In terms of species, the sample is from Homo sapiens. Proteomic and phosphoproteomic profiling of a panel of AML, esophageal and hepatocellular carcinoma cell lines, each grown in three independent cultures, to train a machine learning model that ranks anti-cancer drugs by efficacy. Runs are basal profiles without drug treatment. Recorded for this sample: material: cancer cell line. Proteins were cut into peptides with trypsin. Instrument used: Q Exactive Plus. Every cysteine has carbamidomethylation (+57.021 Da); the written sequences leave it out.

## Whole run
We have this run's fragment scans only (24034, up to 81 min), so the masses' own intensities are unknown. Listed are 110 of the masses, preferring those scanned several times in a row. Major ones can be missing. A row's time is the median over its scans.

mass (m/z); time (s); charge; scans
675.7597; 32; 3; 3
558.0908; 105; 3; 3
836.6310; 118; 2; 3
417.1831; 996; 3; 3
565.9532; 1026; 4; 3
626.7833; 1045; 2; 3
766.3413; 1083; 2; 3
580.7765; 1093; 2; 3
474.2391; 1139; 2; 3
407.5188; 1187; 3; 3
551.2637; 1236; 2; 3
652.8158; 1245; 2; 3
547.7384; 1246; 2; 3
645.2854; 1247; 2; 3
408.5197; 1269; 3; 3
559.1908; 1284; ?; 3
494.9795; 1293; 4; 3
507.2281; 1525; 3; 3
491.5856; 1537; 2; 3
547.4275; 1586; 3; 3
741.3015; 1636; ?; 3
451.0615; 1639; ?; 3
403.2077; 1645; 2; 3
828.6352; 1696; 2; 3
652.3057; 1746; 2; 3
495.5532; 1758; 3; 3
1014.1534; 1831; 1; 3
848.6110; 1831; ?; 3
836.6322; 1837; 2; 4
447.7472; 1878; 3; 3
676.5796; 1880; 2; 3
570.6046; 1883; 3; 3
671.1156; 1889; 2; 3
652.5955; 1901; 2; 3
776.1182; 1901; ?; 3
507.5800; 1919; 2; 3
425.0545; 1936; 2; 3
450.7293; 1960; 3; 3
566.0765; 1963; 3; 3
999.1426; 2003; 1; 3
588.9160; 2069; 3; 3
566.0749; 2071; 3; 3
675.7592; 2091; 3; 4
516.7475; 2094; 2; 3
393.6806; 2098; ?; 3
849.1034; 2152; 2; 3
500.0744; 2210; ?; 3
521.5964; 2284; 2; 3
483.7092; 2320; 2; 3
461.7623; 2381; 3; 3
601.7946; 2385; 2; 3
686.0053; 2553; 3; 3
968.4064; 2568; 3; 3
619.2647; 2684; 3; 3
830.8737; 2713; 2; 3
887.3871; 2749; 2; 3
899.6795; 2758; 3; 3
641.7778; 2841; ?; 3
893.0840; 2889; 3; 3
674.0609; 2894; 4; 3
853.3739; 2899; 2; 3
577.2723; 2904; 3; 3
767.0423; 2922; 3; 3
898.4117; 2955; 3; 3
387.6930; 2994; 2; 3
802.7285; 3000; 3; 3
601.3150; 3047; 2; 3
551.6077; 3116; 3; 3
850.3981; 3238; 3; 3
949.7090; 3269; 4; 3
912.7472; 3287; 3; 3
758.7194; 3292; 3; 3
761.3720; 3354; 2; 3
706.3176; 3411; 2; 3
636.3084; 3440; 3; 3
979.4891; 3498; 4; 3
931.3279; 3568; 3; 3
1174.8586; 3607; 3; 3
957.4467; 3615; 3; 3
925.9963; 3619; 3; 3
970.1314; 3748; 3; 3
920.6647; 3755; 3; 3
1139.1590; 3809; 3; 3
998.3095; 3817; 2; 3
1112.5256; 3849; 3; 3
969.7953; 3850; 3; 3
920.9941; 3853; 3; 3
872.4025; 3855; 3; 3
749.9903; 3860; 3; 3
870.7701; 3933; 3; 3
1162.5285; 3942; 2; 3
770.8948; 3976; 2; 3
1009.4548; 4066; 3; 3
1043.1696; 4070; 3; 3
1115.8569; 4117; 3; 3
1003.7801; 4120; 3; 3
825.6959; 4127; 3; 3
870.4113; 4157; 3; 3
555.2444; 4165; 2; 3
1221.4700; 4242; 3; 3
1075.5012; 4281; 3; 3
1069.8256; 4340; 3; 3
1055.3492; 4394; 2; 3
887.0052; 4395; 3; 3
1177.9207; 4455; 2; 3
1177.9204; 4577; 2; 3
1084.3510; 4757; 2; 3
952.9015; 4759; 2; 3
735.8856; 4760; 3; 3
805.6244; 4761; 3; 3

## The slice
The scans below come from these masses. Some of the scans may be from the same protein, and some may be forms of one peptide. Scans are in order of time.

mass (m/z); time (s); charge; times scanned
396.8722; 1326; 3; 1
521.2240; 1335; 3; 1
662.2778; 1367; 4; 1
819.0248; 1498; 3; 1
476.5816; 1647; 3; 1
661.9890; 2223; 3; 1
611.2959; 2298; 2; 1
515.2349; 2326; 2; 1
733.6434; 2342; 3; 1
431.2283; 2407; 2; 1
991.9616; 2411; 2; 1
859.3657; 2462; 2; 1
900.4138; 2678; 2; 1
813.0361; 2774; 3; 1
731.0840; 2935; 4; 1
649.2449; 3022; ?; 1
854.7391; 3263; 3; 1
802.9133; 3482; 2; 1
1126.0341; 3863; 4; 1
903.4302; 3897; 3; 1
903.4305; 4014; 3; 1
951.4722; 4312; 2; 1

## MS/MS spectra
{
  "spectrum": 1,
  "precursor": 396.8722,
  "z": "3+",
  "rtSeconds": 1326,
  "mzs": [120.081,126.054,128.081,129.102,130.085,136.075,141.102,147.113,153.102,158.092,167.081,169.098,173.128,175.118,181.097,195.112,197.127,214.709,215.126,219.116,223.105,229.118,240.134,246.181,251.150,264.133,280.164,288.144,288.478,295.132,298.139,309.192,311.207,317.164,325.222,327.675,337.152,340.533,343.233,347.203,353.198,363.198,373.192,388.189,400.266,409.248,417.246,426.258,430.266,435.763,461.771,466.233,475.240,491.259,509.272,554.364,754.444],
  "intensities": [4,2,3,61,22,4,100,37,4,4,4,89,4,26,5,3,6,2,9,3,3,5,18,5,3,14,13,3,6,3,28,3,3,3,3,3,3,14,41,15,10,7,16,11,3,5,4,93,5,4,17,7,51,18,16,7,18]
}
Assigned peaks:
m/z 129.10: y1-H2O
m/z 130.09: y1-NH3
m/z 141.10: a2
m/z 147.11: y1
m/z 169.10: b2
m/z 197.13: int PV
m/z 240.13: b3
m/z 246.18: y2
m/z 298.14: int PAE
m/z 317.16: y8³⁺
m/z 325.22: y3-H2O
m/z 343.23: y3
m/z 373.19: y10³⁺
m/z 461.77: y9-H3PO4²⁺
m/z 466.23: y8-H2O²⁺
m/z 475.24: y8²⁺
m/z 554.36: y5-H3PO4
m/z 754.44: y7-H3PO4
Proposed peptide: APAPAEKT(+79.97)PVK
Confidence: 99%
Protein: Histone H1.4 (H1-4, P10412)

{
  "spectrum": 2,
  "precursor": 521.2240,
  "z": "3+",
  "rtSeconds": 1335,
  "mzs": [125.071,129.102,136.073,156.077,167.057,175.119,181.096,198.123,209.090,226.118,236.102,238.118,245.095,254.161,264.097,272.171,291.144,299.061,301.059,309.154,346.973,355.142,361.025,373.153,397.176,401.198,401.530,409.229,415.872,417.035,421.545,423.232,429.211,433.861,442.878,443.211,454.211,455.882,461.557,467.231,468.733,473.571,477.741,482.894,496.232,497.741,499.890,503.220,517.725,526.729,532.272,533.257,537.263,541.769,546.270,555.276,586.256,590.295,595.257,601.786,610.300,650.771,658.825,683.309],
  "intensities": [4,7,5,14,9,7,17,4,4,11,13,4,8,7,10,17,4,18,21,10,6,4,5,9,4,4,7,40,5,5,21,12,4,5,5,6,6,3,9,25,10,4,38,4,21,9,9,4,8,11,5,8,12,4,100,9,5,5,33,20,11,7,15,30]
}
Assigned peaks:
m/z 156.08: y1
m/z 181.10: b2-CH4SO
m/z 245.10: b2
m/z 309.15: b3-CH4SO
m/z 355.14: b3-H2O
m/z 373.15: b3
m/z 397.18: y10³⁺
m/z 409.23: y3
m/z 497.74: y9-H3PO4²⁺
m/z 499.89: precursor-CH4SO³⁺
m/z 503.22: y8²⁺
m/z 546.27: y10-H3PO4²⁺
m/z 586.26: y10-H2O²⁺
m/z 595.26: y10²⁺
m/z 610.30: y11-H3PO4²⁺
m/z 650.77: y11-NH3²⁺
m/z 658.83: y12-H3PO4²⁺
Proposed peptide: M(+15.99)PQPSSGRES(+79.97)PRH
Confidence: 95%
Protein: Isoform 2 of NADH dehydrogenase [ubiquinone] flavoprotein 3, mitochondrial (NDUFV3, P56181-2) (or a close relative)

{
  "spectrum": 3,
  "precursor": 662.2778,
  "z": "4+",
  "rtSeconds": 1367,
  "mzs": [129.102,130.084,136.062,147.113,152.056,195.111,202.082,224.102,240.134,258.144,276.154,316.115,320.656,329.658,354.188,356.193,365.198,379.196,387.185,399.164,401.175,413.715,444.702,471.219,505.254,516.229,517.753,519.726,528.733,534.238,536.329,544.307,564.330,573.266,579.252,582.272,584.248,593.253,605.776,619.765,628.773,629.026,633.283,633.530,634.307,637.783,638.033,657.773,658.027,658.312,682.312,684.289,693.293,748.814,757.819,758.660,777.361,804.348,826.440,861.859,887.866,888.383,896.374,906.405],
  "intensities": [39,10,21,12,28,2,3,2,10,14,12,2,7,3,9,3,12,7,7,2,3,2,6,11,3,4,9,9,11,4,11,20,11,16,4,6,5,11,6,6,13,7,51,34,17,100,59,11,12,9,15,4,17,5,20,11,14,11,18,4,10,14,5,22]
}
Assigned peaks:
m/z 129.10: y1-H2O
m/z 130.08: y1-NH3
m/z 147.11: y1
m/z 240.13: b2-H2O
m/z 258.14: b2
m/z 276.15: y2
m/z 387.19: b3
m/z 516.23: b4
m/z 534.24: y4
m/z 657.77: precursor-NH3⁴⁺
m/z 658.03: precursor-NH3⁴⁺+i
Proposed peptide: EKEEHTQEEGT(+79.97)VPS(+79.97)RTIEEEK with an M+1 precursor
Confidence: 15%
Runners-up: EKEEHT(+79.97)Q(+0.98)EEGTVPS(+79.97)RTIEEEK (10%); EKEEHT(+79.97)QEEGT(+79.97)VPSRTIEEEK with an M+1 precursor (5%); EKEEHT(+79.97)QEEGTVPS(+79.97)RTIEEEK with an M+1 precursor (5%)
Protein: ETS translocation variant 3 (ETV3, P41162), if the peptide is right

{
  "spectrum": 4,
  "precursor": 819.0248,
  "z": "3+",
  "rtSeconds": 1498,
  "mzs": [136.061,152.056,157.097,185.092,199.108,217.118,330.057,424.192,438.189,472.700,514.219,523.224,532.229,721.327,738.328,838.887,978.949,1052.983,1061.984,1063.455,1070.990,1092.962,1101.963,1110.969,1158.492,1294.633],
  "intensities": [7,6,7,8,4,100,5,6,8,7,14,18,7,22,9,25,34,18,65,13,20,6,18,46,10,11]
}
Assigned peaks:
m/z 157.10: a2
m/z 185.09: b2
m/z 199.11: y2-H2O
m/z 217.12: y2
m/z 438.19: b8²⁺
m/z 472.70: b9-H2O²⁺
m/z 514.22: b5
m/z 523.22: b10-H2O²⁺
m/z 532.23: b10²⁺
m/z 838.89: b16²⁺
m/z 978.95: b19-H3PO4²⁺
m/z 1063.46: b10
m/z 1070.99: b21-H3PO4²⁺
m/z 1110.97: b21-H2O²⁺
m/z 1294.63: y13-H3PO4
Proposed peptide: SPQNSHSHSTPSSSVRPNS(+79.97)PSPT
Confidence: 75%
Runners-up: SPQNSHSHSTPSSSVRPNSPS(+79.97)PT (5%)
Protein: Serine/threonine-protein kinase tousled-like 1 (TLK1, Q9UKI8)

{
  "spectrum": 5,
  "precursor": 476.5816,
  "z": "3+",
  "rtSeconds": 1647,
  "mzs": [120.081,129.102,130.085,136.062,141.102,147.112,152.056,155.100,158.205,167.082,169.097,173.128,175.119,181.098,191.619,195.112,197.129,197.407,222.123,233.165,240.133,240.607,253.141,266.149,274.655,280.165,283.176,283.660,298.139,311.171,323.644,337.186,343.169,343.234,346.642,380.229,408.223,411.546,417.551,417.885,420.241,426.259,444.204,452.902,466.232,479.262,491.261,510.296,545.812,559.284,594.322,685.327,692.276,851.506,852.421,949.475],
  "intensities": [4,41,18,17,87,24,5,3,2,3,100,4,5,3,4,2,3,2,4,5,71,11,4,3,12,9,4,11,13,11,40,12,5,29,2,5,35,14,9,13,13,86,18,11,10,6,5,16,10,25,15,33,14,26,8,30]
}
Compared with scan 1, this peptide measures about 239.13 Da heavier. Recurring here: that scan's b2, b3, y1 and y3. Moved by the same mass, divided by the ion's charge: scan 1's y10³⁺ to 452.90 (y13³⁺ here).
Assigned peaks:
m/z 129.10: y1-H2O
m/z 130.09: y1-NH3
m/z 141.10: a2
m/z 147.11: y1
m/z 169.10: b2
m/z 197.13: int PV
m/z 222.12: b3-H2O
m/z 240.13: b3
m/z 266.15: int PAP
m/z 283.18: a4
m/z 298.14: int PAE
m/z 311.17: b4
m/z 337.19: int PAAP
m/z 343.23: y3
m/z 380.23: a5
m/z 408.22: b5
m/z 452.90: y13³⁺
m/z 466.23: y8-H2O²⁺
m/z 479.26: b6
m/z 510.30: y10-H3PO4²⁺
m/z 545.81: y11-H3PO4²⁺
m/z 559.28: y10²⁺
m/z 594.32: int PAPAEK
m/z 851.51: y8-H3PO4
m/z 852.42: y7
m/z 949.48: y8
Proposed peptide: APAAPAPAEKT(+79.97)PVK
Confidence: 99%
Protein: Histone H1.4 (H1-4, P10412)

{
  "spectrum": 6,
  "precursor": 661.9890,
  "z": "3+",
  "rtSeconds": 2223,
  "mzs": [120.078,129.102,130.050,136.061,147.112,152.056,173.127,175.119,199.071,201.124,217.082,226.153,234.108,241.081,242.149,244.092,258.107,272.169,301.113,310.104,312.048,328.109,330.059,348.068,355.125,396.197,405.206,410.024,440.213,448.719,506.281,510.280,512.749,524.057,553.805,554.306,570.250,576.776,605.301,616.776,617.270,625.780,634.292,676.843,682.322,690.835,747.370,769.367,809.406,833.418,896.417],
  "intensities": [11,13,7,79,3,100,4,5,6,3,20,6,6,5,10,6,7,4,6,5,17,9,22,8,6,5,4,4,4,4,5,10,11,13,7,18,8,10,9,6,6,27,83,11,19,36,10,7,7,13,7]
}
Assigned peaks:
m/z 217.08: y2-NH3
m/z 226.15: b2
m/z 234.11: y2
m/z 396.20: b7-H2O²⁺
m/z 405.21: b7²⁺
m/z 440.21: b8-NH3²⁺
m/z 448.72: b8²⁺
m/z 512.75: b9²⁺
m/z 576.78: b10²⁺
m/z 625.78: b11-NH3²⁺
m/z 634.29: b11²⁺
m/z 682.32: b12-NH3²⁺
m/z 690.84: b12²⁺
m/z 747.37: b13²⁺
m/z 809.41: b7
Proposed peptide: KPFGHNQSQQDILQENT
Confidence: 99%
Protein: Serine/threonine-protein kinase tousled-like 1 (TLK1, Q9UKI8) (or a close relative)

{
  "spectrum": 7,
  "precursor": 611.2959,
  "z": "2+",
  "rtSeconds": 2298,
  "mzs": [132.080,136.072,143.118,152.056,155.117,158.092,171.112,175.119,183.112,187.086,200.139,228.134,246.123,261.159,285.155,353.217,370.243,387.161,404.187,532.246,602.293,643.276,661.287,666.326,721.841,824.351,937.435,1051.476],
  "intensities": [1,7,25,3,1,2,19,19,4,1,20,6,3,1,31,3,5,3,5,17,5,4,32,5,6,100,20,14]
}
Assigned peaks:
m/z 143.12: a2
m/z 158.09: y1-NH3
m/z 171.11: b2
m/z 175.12: y1
m/z 200.14: int LN-CO
m/z 228.13: int LN
m/z 285.16: b3
m/z 387.16: y3-NH3
m/z 404.19: y3
m/z 532.25: y4
m/z 602.29: precursor-H2O²⁺
m/z 643.28: y5-H2O
m/z 661.29: y5
m/z 824.35: y6
m/z 937.44: y7
m/z 1051.48: y8
Proposed peptide: GLNIYEQNDR
Confidence: 99%
Protein: Moesin (MSN, P26038)

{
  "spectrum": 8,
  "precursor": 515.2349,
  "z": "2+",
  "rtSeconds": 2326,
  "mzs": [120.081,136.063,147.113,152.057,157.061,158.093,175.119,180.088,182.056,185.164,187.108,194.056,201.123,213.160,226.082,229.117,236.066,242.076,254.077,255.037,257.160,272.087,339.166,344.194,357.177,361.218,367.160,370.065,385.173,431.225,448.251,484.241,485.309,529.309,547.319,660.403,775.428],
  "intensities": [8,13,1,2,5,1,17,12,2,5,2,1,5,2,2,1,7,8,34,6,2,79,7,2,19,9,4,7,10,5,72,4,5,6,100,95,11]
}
Assigned peaks:
m/z 157.06: b2-H3PO4
m/z 158.09: y1-NH3
m/z 175.12: y1
m/z 185.16: int IV-CO
m/z 187.11: int VS
m/z 201.12: int DI-CO
m/z 213.16: int IV
m/z 229.12: int DI
m/z 255.04: b2
m/z 257.16: y2-NH3
m/z 272.09: b3-H3PO4
m/z 344.19: y3-NH3
m/z 361.22: y3
m/z 370.07: b3
m/z 385.17: b4-H3PO4
m/z 431.23: y4-NH3
m/z 448.25: y4
m/z 484.24: b5-H3PO4
m/z 529.31: y5-H2O
m/z 547.32: y5
m/z 660.40: y6
m/z 775.43: y7
Proposed peptide: SS(+79.97)DIVSSVR
Confidence: 80%
Runners-up: S(+79.97)SDIVSSVR (20%)
Protein: GTPase-activating protein and VPS9 domain-containing protein 1 (GAPVD1, Q14C86)

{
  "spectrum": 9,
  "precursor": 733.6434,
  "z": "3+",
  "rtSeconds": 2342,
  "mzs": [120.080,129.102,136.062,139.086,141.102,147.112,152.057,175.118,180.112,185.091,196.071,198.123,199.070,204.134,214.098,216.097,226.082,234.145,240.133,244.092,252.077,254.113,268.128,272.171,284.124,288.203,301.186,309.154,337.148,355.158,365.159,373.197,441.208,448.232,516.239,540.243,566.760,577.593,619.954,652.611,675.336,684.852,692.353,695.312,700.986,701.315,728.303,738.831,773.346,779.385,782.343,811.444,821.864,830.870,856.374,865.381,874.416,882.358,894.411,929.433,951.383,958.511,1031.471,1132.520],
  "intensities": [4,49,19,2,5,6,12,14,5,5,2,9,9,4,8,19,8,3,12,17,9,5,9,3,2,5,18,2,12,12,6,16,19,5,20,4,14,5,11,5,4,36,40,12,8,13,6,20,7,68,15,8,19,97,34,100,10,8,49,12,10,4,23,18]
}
Assigned peaks:
m/z 120.08: imm F
m/z 175.12: y1
m/z 185.09: int PS
m/z 216.10: a2
m/z 226.08: b2-H2O
m/z 244.09: b2
m/z 288.20: y2
m/z 355.16: b3-NH3
m/z 441.21: b4-H3PO4
m/z 448.23: y3
m/z 516.24: y8²⁺
m/z 566.76: y9²⁺
m/z 652.61: y16³⁺
m/z 692.35: y5
m/z 695.31: y11²⁺
m/z 700.99: precursor-H3PO4³⁺
m/z 701.32: precursor-H3PO4³⁺+i
m/z 738.83: y12²⁺
m/z 773.35: y13-H2O²⁺
m/z 779.39: y6
m/z 782.34: y13²⁺
m/z 821.86: y14-H2O²⁺
m/z 830.87: y14²⁺
m/z 865.38: y15-H3PO4²⁺
m/z 894.41: y7
m/z 929.43: y16-H3PO4²⁺
m/z 1031.47: y8
m/z 1132.52: y9
Proposed peptide: NEKS(+79.97)PSSQETHDSPFCLR
Confidence: 98%
Protein: DEP domain-containing mTOR-interacting protein (DEPTOR, Q8TB45)

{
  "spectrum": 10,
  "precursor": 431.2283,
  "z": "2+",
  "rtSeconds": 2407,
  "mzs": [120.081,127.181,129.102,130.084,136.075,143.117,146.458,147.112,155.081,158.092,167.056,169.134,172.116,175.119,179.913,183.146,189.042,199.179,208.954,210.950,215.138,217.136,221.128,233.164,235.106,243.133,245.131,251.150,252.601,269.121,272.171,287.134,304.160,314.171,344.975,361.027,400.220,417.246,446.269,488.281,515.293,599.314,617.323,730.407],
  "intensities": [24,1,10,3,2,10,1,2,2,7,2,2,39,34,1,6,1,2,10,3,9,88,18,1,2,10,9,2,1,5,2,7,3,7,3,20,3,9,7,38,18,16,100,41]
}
Assigned peaks:
m/z 158.09: y1-NH3
m/z 175.12: y1
m/z 215.14: int LE-CO
m/z 217.14: a2
m/z 243.13: int LE
m/z 245.13: b2
m/z 287.13: y2-NH3
m/z 304.16: y2
m/z 314.17: int LEA
m/z 400.22: y3-NH3
m/z 417.25: y3
m/z 488.28: y4
m/z 599.31: y5-H2O
m/z 617.32: y5
m/z 730.41: y6
Proposed peptide: MLEALER
Confidence: 99%
Protein: Putative small nuclear ribonucleoprotein G-like protein 15 (SNRPGP15, A8MWD9) (or a close relative)

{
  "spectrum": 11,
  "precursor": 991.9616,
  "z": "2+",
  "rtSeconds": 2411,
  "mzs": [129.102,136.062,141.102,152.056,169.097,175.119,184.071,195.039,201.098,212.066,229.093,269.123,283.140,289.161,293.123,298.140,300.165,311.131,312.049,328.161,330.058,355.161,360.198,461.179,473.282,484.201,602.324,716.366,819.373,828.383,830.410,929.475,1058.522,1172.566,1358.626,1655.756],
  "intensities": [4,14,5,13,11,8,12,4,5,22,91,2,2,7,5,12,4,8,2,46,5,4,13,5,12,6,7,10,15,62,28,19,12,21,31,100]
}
Assigned peaks:
m/z 141.10: int PA-CO
m/z 169.10: int PA
m/z 175.12: y1
m/z 201.10: a2
m/z 212.07: b2-NH3
m/z 229.09: b2
m/z 289.16: y2
m/z 298.14: int PAE
m/z 300.17: a3
m/z 311.13: b3-NH3
m/z 328.16: b3
m/z 355.16: int PAEG
m/z 360.20: y3
m/z 473.28: y4
m/z 484.20: int PAEGE
m/z 602.32: y5
m/z 716.37: y6
m/z 819.37: y15-H2O²⁺
m/z 828.38: y15²⁺
m/z 830.41: y7
m/z 929.48: y8
m/z 1058.52: y9
m/z 1172.57: y10
m/z 1358.63: y12
m/z 1655.76: y15
Proposed peptide: NNVPAEGENEVNNELANR
Confidence: 99%
Protein: CYFIP-related Rac1 interactor B (CYRIB, Q9NUQ9)

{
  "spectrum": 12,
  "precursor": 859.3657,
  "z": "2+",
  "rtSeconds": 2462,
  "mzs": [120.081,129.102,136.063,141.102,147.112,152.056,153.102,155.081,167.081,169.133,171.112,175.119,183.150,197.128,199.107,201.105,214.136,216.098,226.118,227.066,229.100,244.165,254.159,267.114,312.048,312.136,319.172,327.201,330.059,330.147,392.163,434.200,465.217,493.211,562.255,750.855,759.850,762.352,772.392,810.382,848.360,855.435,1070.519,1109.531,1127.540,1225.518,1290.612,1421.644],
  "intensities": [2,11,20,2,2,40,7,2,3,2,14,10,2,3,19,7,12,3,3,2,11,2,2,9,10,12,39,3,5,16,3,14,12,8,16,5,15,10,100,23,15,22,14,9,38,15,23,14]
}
Assigned peaks:
m/z 171.11: a2
m/z 175.12: y1
m/z 199.11: b2
m/z 201.11: int PM-CO
m/z 216.10: int SQ
m/z 229.10: int PM
m/z 312.14: b3-H2O
m/z 319.17: y3
m/z 330.15: b3
m/z 392.16: int PMY
m/z 434.20: y4
m/z 465.22: a4
m/z 493.21: b4
m/z 562.26: y5
m/z 759.85: y14-H3PO4²⁺
m/z 772.39: y7
m/z 810.38: precursor-H3PO4²⁺
m/z 848.36: b8-H3PO4
m/z 855.44: y8-H3PO4
m/z 1070.52: y10-H3PO4
m/z 1127.54: y11-H3PO4
m/z 1225.52: y11
m/z 1290.61: y12-H3PO4
m/z 1421.64: y13-H3PO4
Proposed peptide: TPMYGSQT(+79.97)PLQDGSR
Confidence: 95%
Protein: Transcription elongation factor SPT5 (SUPT5H, O00267)

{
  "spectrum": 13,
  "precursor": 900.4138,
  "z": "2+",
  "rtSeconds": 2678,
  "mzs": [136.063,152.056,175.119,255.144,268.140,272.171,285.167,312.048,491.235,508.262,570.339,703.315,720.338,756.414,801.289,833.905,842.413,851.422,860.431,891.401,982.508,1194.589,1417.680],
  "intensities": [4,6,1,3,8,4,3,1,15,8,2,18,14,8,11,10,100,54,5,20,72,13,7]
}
Assigned peaks:
m/z 175.12: y1
m/z 255.14: y2-NH3
m/z 268.14: b2-NH3
m/z 272.17: y2
m/z 285.17: b2
m/z 508.26: b5-H3PO4
m/z 570.34: y5
m/z 720.34: b7-H3PO4
m/z 756.41: y6
m/z 801.29: b7-NH3
m/z 851.42: precursor-H3PO4²⁺
m/z 891.40: precursor-H2O²⁺
m/z 982.51: y8
m/z 1194.59: y10
m/z 1417.68: y13-H3PO4
Proposed peptide: QRPGS(+79.97)PDPEWGLQPR
Confidence: 99%
Protein: Transmembrane protein C16orf54 (C16orf54, Q6UWD8)

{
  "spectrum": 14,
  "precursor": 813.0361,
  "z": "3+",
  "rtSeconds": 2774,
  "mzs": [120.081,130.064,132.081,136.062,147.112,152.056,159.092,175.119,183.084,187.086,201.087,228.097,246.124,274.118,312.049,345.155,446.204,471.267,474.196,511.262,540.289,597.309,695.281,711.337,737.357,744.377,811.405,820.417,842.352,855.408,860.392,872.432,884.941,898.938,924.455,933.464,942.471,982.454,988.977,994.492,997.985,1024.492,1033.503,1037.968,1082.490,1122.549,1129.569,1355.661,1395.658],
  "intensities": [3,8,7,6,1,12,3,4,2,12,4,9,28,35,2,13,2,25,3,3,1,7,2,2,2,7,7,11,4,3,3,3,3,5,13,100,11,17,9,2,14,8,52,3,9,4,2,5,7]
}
Assigned peaks:
m/z 120.08: imm F
m/z 159.09: imm W
m/z 175.12: y1
m/z 201.09: int AE
m/z 246.12: a2
m/z 274.12: b2
m/z 345.16: b3
m/z 446.20: a4
m/z 471.27: y4
m/z 474.20: b4
m/z 511.26: int PEQR
m/z 540.29: y5-H3PO4
m/z 597.31: y6-H3PO4
m/z 695.28: y6
m/z 737.36: int PEQRPE
m/z 744.38: y7-H3PO4
m/z 820.42: y15-H3PO4²⁺
m/z 842.35: y7
m/z 860.39: y15-H2O²⁺
m/z 872.43: y8-H3PO4
m/z 884.94: y16-H3PO4²⁺
m/z 933.46: y17-H3PO4²⁺
m/z 982.45: y17²⁺
m/z 997.99: y18-H3PO4²⁺
m/z 1033.50: y19-H3PO4²⁺
m/z 1037.97: y18-H2O²⁺
m/z 1082.49: y19²⁺
m/z 1129.57: y11-H3PO4
m/z 1355.66: y13-H3PO4
Proposed peptide: SWAEPEQRPEASVQFGS(+79.97)PQAR
Confidence: 99%
Protein: Transmembrane protein C16orf54 (C16orf54, Q6UWD8)

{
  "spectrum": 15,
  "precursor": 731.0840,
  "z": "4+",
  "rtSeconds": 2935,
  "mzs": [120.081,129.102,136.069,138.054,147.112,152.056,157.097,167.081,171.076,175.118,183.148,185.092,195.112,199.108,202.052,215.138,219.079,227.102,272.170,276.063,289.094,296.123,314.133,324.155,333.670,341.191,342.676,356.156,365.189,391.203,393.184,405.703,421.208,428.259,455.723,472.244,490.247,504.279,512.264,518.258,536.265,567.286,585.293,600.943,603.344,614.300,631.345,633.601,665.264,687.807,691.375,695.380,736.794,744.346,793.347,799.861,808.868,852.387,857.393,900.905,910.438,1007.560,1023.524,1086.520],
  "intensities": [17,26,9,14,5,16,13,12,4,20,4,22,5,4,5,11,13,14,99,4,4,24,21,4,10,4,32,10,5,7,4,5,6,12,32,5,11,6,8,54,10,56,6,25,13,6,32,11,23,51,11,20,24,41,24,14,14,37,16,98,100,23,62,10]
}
Assigned peaks:
m/z 120.08: imm F
m/z 157.10: int PS-CO
m/z 167.08: int PS-H2O
m/z 175.12: y1
m/z 185.09: int PS
m/z 195.11: int PP
m/z 199.11: b2
m/z 227.10: int PE
m/z 272.17: y2
m/z 276.06: int CD
m/z 289.09: int GAC
m/z 296.12: int PSE-H2O
m/z 314.13: int PSE
m/z 324.16: int PPE
m/z 333.67: b7-H2O²⁺
m/z 341.19: y3-H3PO4
m/z 342.68: b7²⁺
m/z 365.19: a4
m/z 391.20: b8²⁺
m/z 393.18: b4
m/z 421.21: int PPPE
m/z 455.72: b9²⁺
m/z 512.26: b10²⁺
m/z 518.26: int PPPPE
m/z 567.29: y5-H3PO4
m/z 631.35: int PPPPEI
m/z 633.60: y16³⁺
m/z 665.26: y5
m/z 687.81: y12-H3PO4²⁺
m/z 695.38: y6-H3PO4
m/z 736.79: y12²⁺
m/z 744.35: y13-H3PO4²⁺
m/z 808.87: y14-H3PO4²⁺
m/z 852.39: y15-H3PO4²⁺
m/z 900.91: y16-H3PO4²⁺
m/z 910.44: b9
m/z 1023.52: b10
m/z 1086.52: y9-H3PO4
Proposed peptide: TPGHPPPPEIPSELGACDFEKPES(+79.97)PR
Confidence: 99%
Protein: Golgi-specific brefeldin A-resistance guanine nucleotide exchange factor 1 (GBF1, Q92538)

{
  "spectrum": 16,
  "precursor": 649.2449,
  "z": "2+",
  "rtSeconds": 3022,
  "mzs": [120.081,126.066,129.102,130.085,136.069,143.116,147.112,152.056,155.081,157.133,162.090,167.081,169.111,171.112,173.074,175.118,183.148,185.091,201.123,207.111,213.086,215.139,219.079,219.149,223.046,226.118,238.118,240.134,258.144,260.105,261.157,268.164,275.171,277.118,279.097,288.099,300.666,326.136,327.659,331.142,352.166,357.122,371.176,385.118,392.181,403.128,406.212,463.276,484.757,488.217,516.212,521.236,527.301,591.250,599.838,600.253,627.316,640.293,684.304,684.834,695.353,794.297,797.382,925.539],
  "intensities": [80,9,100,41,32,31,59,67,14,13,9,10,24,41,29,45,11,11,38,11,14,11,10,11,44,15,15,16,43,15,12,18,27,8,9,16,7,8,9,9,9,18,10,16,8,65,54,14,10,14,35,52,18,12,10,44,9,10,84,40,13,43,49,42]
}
Assigned peaks:
m/z 129.10: y1-H2O
m/z 130.09: y1-NH3
m/z 147.11: y1
m/z 219.08: b2
m/z 258.14: y2-NH3
m/z 275.17: y2
m/z 288.10: b3-H3PO4
m/z 392.18: int DLY
m/z 403.13: b4-H3PO4
m/z 406.21: y3
m/z 516.21: b5-H3PO4
m/z 521.24: y4
m/z 600.25: precursor-H3PO4²⁺
m/z 684.30: y5
m/z 794.30: b7-H3PO4
m/z 797.38: y6
Proposed peptide: SMS(+79.97)DLYDMQK
Confidence: 70%
Runners-up: S(+79.97)MSDLYDMQK (25%)
Protein: Solute carrier family 45 member 4 (SLC45A4, Q5BKX6)

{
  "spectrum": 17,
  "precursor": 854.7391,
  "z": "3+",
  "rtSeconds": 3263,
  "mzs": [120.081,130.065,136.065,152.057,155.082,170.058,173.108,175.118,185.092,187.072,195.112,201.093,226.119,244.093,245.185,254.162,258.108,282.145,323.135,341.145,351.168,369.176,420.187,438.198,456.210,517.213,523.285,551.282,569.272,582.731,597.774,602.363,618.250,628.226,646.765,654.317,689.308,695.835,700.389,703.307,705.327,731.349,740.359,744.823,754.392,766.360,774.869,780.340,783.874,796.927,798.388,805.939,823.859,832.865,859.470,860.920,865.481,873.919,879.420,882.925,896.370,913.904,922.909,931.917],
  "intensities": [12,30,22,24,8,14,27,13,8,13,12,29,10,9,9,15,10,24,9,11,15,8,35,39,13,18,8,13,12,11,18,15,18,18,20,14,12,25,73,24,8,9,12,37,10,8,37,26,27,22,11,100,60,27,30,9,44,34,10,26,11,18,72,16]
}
Assigned peaks:
m/z 245.19: y2
m/z 282.15: int PPS
m/z 369.18: int PPSS
m/z 456.21: int PPSSS
m/z 517.21: b9²⁺
m/z 569.27: b11-H3PO4²⁺
m/z 582.73: b10²⁺
m/z 597.77: b12-H3PO4²⁺
m/z 618.25: b11²⁺
m/z 646.77: b12²⁺
m/z 654.32: b13-H3PO4²⁺
m/z 700.39: y7
m/z 703.31: b13²⁺
m/z 740.36: b15-H3PO4²⁺
m/z 744.82: b14-H2O²⁺
m/z 780.34: b15-H2O²⁺
m/z 783.87: b16-H3PO4²⁺
m/z 798.39: b8-H3PO4
m/z 823.86: b16-H2O²⁺
m/z 832.87: b16²⁺
m/z 882.93: b18-H3PO4²⁺
m/z 896.37: b8
m/z 922.91: b18-H2O²⁺
m/z 931.92: b18²⁺
Proposed peptide: RSNS(+79.97)SGNLHMAGLTASPTPPSSSII
Confidence: 35%
Runners-up: RSNSS(+79.97)GNLHMAGLTASPTPPSSSII (30%); RS(+79.97)NSSGNLHMAGLTASPTPPSSSII (25%)
Protein: Serine/threonine-protein kinase tousled-like 1 (TLK1, Q9UKI8)

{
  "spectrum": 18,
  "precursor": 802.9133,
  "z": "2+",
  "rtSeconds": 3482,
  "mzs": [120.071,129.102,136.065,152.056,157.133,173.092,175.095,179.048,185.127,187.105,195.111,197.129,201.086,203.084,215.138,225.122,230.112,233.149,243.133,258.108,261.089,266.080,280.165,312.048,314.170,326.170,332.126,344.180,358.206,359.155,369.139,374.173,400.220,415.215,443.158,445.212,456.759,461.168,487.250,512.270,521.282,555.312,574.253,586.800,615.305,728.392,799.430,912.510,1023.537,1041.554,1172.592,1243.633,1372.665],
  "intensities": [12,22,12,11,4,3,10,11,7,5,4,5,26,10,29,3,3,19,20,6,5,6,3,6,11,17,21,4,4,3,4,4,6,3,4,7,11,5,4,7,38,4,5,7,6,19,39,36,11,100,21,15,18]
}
Assigned peaks:
m/z 157.13: int LA-CO
m/z 173.09: int AE-CO
m/z 185.13: int LA
m/z 201.09: int AE
m/z 203.08: int MA
m/z 215.14: y2-H2O
m/z 225.12: int LE-H2O
m/z 230.11: int TQ
m/z 233.15: y2
m/z 243.13: int LE
m/z 258.11: int QE
m/z 261.09: int EM
m/z 314.17: int ALE
m/z 332.13: int EMA
m/z 344.18: y3-H2O
m/z 358.21: b3
m/z 359.16: int TQE
m/z 374.17: int LEM
m/z 400.22: b7²⁺
m/z 415.22: y4-H2O
m/z 445.21: int ALEM
m/z 456.76: b8²⁺
m/z 461.17: int EMAE
m/z 487.25: b4
m/z 512.27: b9-H2O²⁺
m/z 521.28: b9²⁺
m/z 586.80: b10²⁺
m/z 615.31: b5
m/z 728.39: b6
m/z 799.43: b7
m/z 912.51: b8
m/z 1023.54: b9-H2O
m/z 1041.55: b9
m/z 1172.59: b10
m/z 1243.63: b11
m/z 1372.67: b12
Proposed peptide: KTQEQLALEMAELT
Confidence: 99%
Protein: Moesin (MSN, P26038)

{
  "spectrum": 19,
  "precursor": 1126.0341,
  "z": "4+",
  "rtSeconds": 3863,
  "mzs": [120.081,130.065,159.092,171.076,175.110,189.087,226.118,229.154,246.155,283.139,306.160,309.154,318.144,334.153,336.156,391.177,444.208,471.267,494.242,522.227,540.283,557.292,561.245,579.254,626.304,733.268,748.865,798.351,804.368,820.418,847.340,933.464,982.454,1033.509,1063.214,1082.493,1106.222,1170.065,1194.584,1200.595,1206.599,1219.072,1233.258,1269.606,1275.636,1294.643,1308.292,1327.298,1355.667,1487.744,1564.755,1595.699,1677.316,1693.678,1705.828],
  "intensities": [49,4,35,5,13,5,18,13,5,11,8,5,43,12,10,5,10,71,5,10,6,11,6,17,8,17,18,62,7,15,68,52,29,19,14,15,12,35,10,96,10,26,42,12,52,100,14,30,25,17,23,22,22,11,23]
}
Relative to scan 14, the neutral mass is about 2064.02 Da heavier. Shared peaks include that scan's y4, y17²⁺ and y19²⁺.
Assigned peaks:
m/z 120.08: imm F
m/z 159.09: imm W
m/z 171.08: b2-H2O
m/z 189.09: b2
m/z 226.12: int PQ
m/z 246.16: y2
m/z 283.14: int GPQ
m/z 306.16: int FW-CO
m/z 318.14: b3-H2O
m/z 334.15: int FW
m/z 336.16: b3
m/z 391.18: int FWG
m/z 471.27: y4
m/z 494.24: a4
m/z 522.23: b4
m/z 540.28: y5-H3PO4
m/z 561.25: b5-H2O
m/z 579.25: b5
m/z 626.30: int PWEGR
m/z 804.37: b7
m/z 820.42: y15-H3PO4²⁺
m/z 933.46: y17-H3PO4²⁺
m/z 982.45: y17²⁺
m/z 1033.51: y19-H3PO4²⁺
m/z 1082.49: y19²⁺
m/z 1170.07: y21-H3PO4²⁺
m/z 1233.26: y33³⁺
m/z 1269.61: b23²⁺
m/z 1308.29: y35³⁺
m/z 1327.30: y36³⁺
m/z 1355.67: y13-H3PO4
m/z 1487.74: y28-H3PO4²⁺
m/z 1564.76: b28-NH3²⁺
Proposed peptide: STFWGPQPWEGRPPATGLVSWAEPEQRPEASVQFGS(+79.97)PQAR
Confidence: 85%
Protein: Transmembrane protein C16orf54 (C16orf54, Q6UWD8)

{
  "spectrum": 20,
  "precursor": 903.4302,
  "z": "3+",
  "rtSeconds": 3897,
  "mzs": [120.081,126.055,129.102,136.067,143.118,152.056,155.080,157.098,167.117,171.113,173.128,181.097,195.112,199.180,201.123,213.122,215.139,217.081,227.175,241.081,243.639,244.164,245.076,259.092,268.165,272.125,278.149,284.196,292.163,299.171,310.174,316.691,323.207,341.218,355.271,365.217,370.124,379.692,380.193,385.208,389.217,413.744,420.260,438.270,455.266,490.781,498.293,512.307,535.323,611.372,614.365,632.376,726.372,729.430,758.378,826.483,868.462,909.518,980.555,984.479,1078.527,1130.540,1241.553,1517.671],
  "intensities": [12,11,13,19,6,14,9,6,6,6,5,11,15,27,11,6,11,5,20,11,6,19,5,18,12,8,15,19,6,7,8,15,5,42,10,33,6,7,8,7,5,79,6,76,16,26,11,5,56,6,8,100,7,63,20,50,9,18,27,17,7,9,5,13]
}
Assigned peaks:
m/z 129.10: y1-H2O
m/z 157.10: int GV
m/z 167.12: int PP-CO
m/z 171.11: y3²⁺
m/z 195.11: int PP
m/z 199.18: a2
m/z 217.08: int DE-CO
m/z 227.18: b2
m/z 241.08: int EE-H2O
m/z 244.16: y2
m/z 245.08: int DE
m/z 259.09: int EE
m/z 268.17: y5²⁺
m/z 272.13: int GVD
m/z 284.20: b3
m/z 292.16: int PPP
m/z 316.69: y6²⁺
m/z 323.21: y3-H2O
m/z 341.22: y3
m/z 365.22: y7²⁺
m/z 385.21: int LGVD
m/z 389.22: int PPPP
m/z 413.74: y8²⁺
m/z 420.26: y4-H2O
m/z 438.27: y4
m/z 455.27: y9-H3PO4²⁺
m/z 490.78: y10-H3PO4²⁺
m/z 498.29: b5
m/z 535.32: y5
m/z 611.37: b6
m/z 632.38: y6
m/z 729.43: y7
m/z 826.48: y8
m/z 868.46: b9-H2O
m/z 909.52: y9-H3PO4
m/z 980.56: y10-H3PO4
m/z 1078.53: y10
m/z 1130.54: b11
m/z 1241.55: y23²⁺
m/z 1517.67: b14
Proposed peptide: LLGVDLGSMDEEEEIAT(+79.97)PPPPPPPK
Confidence: 99%
Protein: Stress-induced-phosphoprotein 1 (STIP1, P31948)

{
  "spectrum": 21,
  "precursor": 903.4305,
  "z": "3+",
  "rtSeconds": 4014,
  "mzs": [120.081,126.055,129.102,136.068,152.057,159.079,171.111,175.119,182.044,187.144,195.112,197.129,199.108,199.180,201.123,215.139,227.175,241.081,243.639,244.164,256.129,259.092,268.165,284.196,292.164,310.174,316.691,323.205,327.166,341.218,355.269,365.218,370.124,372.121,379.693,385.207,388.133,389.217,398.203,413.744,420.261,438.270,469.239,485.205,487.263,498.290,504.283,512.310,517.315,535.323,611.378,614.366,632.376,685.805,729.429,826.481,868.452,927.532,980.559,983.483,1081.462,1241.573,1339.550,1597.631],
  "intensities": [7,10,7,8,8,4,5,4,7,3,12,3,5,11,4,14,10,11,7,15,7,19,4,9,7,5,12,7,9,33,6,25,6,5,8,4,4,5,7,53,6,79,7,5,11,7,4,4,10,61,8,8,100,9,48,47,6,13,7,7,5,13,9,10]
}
The same precursor as scan 20, but 2 min later. A modification may sit on another residue here, which would move the fragments between the two sites. Recurring here: that scan's y5, y5²⁺, y6, y6²⁺, y7, y7²⁺, y8 and y8²⁺.
Assigned peaks:
m/z 129.10: y1-H2O
m/z 171.11: y3²⁺
m/z 195.11: int PP
m/z 199.11: int TP
m/z 199.18: a2
m/z 227.18: b2
m/z 241.08: int EE-H2O
m/z 244.16: y2
m/z 259.09: int EE
m/z 268.17: y5²⁺
m/z 284.20: b3
m/z 292.16: int PPP
m/z 316.69: y6²⁺
m/z 323.21: y3-H2O
m/z 341.22: y3
m/z 365.22: y7²⁺
m/z 370.12: int EEE-H2O
m/z 385.21: int LGVD
m/z 388.13: int EEE
m/z 389.22: int PPPP
m/z 413.74: y8²⁺
m/z 420.26: y4-H2O
m/z 438.27: y4
m/z 498.29: b5
m/z 535.32: y5
m/z 611.38: b6
m/z 632.38: y6
m/z 729.43: y7
m/z 826.48: y8
m/z 868.45: b9-H3PO4
m/z 927.53: y9
m/z 980.56: y10-H2O
m/z 983.48: b10-H3PO4
m/z 1081.46: b10
m/z 1339.55: b12
m/z 1597.63: b14
Proposed peptide: LLGVDLGS(+79.97)MDEEEEIATPPPPPPPK
Confidence: 99%
Protein: Stress-induced-phosphoprotein 1 (STIP1, P31948)

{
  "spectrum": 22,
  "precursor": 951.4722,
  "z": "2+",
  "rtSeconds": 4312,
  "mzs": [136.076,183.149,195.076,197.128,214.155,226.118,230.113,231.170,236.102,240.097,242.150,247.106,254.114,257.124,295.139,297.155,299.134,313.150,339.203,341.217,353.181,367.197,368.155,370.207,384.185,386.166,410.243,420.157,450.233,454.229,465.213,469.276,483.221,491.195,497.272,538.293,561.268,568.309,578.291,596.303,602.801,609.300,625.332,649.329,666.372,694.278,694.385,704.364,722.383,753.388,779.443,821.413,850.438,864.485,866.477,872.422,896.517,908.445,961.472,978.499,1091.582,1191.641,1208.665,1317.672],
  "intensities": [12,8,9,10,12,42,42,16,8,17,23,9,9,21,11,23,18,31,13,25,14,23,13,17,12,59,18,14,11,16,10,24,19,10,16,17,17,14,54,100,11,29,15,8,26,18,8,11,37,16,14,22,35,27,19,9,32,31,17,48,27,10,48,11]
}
Assigned peaks:
m/z 230.11: b2
m/z 231.17: y2
m/z 295.14: int PQS-H2O
m/z 297.16: int PQA
m/z 299.13: b3-H2O
m/z 313.15: int PQS
m/z 339.20: int LPQ
m/z 341.22: y3-H2O
m/z 370.21: int LQQ
m/z 384.19: int SPQA
m/z 386.17: b4-H3PO4
m/z 469.28: y4-H2O
m/z 483.22: b5-H3PO4
m/z 596.30: b6-H3PO4
m/z 609.30: int PQSPQA
m/z 694.28: b6
m/z 821.41: b8-H3PO4
m/z 896.52: y8
m/z 908.45: b9-H3PO4
m/z 1191.64: y11-NH3
m/z 1208.67: y11
m/z 1317.67: b13-H3PO4
Proposed peptide: TQSS(+79.97)PLPQSPQALQQLV
Confidence: 60%
Runners-up: TQS(+79.97)SPLPQSPQALQQLV (40%)
Protein: Histone deacetylase 5 (HDAC5, Q9UQL6)

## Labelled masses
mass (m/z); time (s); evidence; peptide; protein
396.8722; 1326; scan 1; APAPAEKT(+79.97)PVK; H1-4
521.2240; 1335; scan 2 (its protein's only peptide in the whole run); M(+15.99)PQPSSGRES(+79.97)PRH; NDUFV3 (or a close relative) (rests on one peptide)
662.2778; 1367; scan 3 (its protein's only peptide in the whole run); EKEEHTQEEGT(+79.97)VPS(+79.97)RTIEEEK with an M+1 precursor (only a guess); ETV3, if the peptide is right (rests on one peptide)
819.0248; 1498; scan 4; SPQNSHSHSTPSSSVRPNS(+79.97)PSPT (site uncertain); TLK1
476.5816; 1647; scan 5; APAAPAPAEKT(+79.97)PVK; H1-4
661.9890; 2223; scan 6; KPFGHNQSQQDILQENT; TLK1 (or a close relative)
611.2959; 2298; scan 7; GLNIYEQNDR; MSN
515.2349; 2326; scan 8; SS(+79.97)DIVSSVR (site uncertain); GAPVD1
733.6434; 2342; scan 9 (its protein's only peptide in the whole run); NEKS(+79.97)PSSQETHDSPFCLR; DEPTOR (rests on one peptide)
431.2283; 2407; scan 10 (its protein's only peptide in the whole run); MLEALER; SNRPGP15 (or a close relative) (rests on one peptide)
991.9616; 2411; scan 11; NNVPAEGENEVNNELANR; CYRIB
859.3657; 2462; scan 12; TPMYGSQT(+79.97)PLQDGSR; SUPT5H
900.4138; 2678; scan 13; QRPGS(+79.97)PDPEWGLQPR; C16orf54
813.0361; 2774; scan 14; SWAEPEQRPEASVQFGS(+79.97)PQAR; C16orf54
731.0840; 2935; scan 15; TPGHPPPPEIPSELGACDFEKPES(+79.97)PR; GBF1
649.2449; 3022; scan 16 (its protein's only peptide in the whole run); SMS(+79.97)DLYDMQK (site uncertain); SLC45A4 (rests on one peptide)
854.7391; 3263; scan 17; RSNS(+79.97)SGNLHMAGLTASPTPPSSSII (site uncertain); TLK1
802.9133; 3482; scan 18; KTQEQLALEMAELT; MSN
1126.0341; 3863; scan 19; STFWGPQPWEGRPPATGLVSWAEPEQRPEASVQFGS(+79.97)PQAR; C16orf54
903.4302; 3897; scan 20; LLGVDLGSMDEEEEIAT(+79.97)PPPPPPPK; STIP1
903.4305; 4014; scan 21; LLGVDLGS(+79.97)MDEEEEIATPPPPPPPK; STIP1
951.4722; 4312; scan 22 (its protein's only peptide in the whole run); TQSS(+79.97)PLPQSPQALQQLV (site uncertain); HDAC5 (rests on one peptide)

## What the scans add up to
- Scans 1 and 5: 2 peptides of Histone H1.4 (H1-4, P10412). These scans cover residues 8-21 of its 219 residues.
- Scans 4, 6 and 17: 3 peptides of Serine/threonine-protein kinase tousled-like 1 (TLK1, Q9UKI8). These scans cover residues 170-192, 672-688 and 740-764 of its 766 residues. 1 of the peptides could also come from a close relative.
- Scans 7 and 18: 2 peptides of Moesin (MSN, P26038). These scans cover residues 224-233 and 412-425 of its 577 residues.
- Scans 13, 14 and 19: 3 peptides of Transmembrane protein C16orf54 (C16orf54, Q6UWD8). These scans cover residues 149-188 and 190-204 of its 224 residues.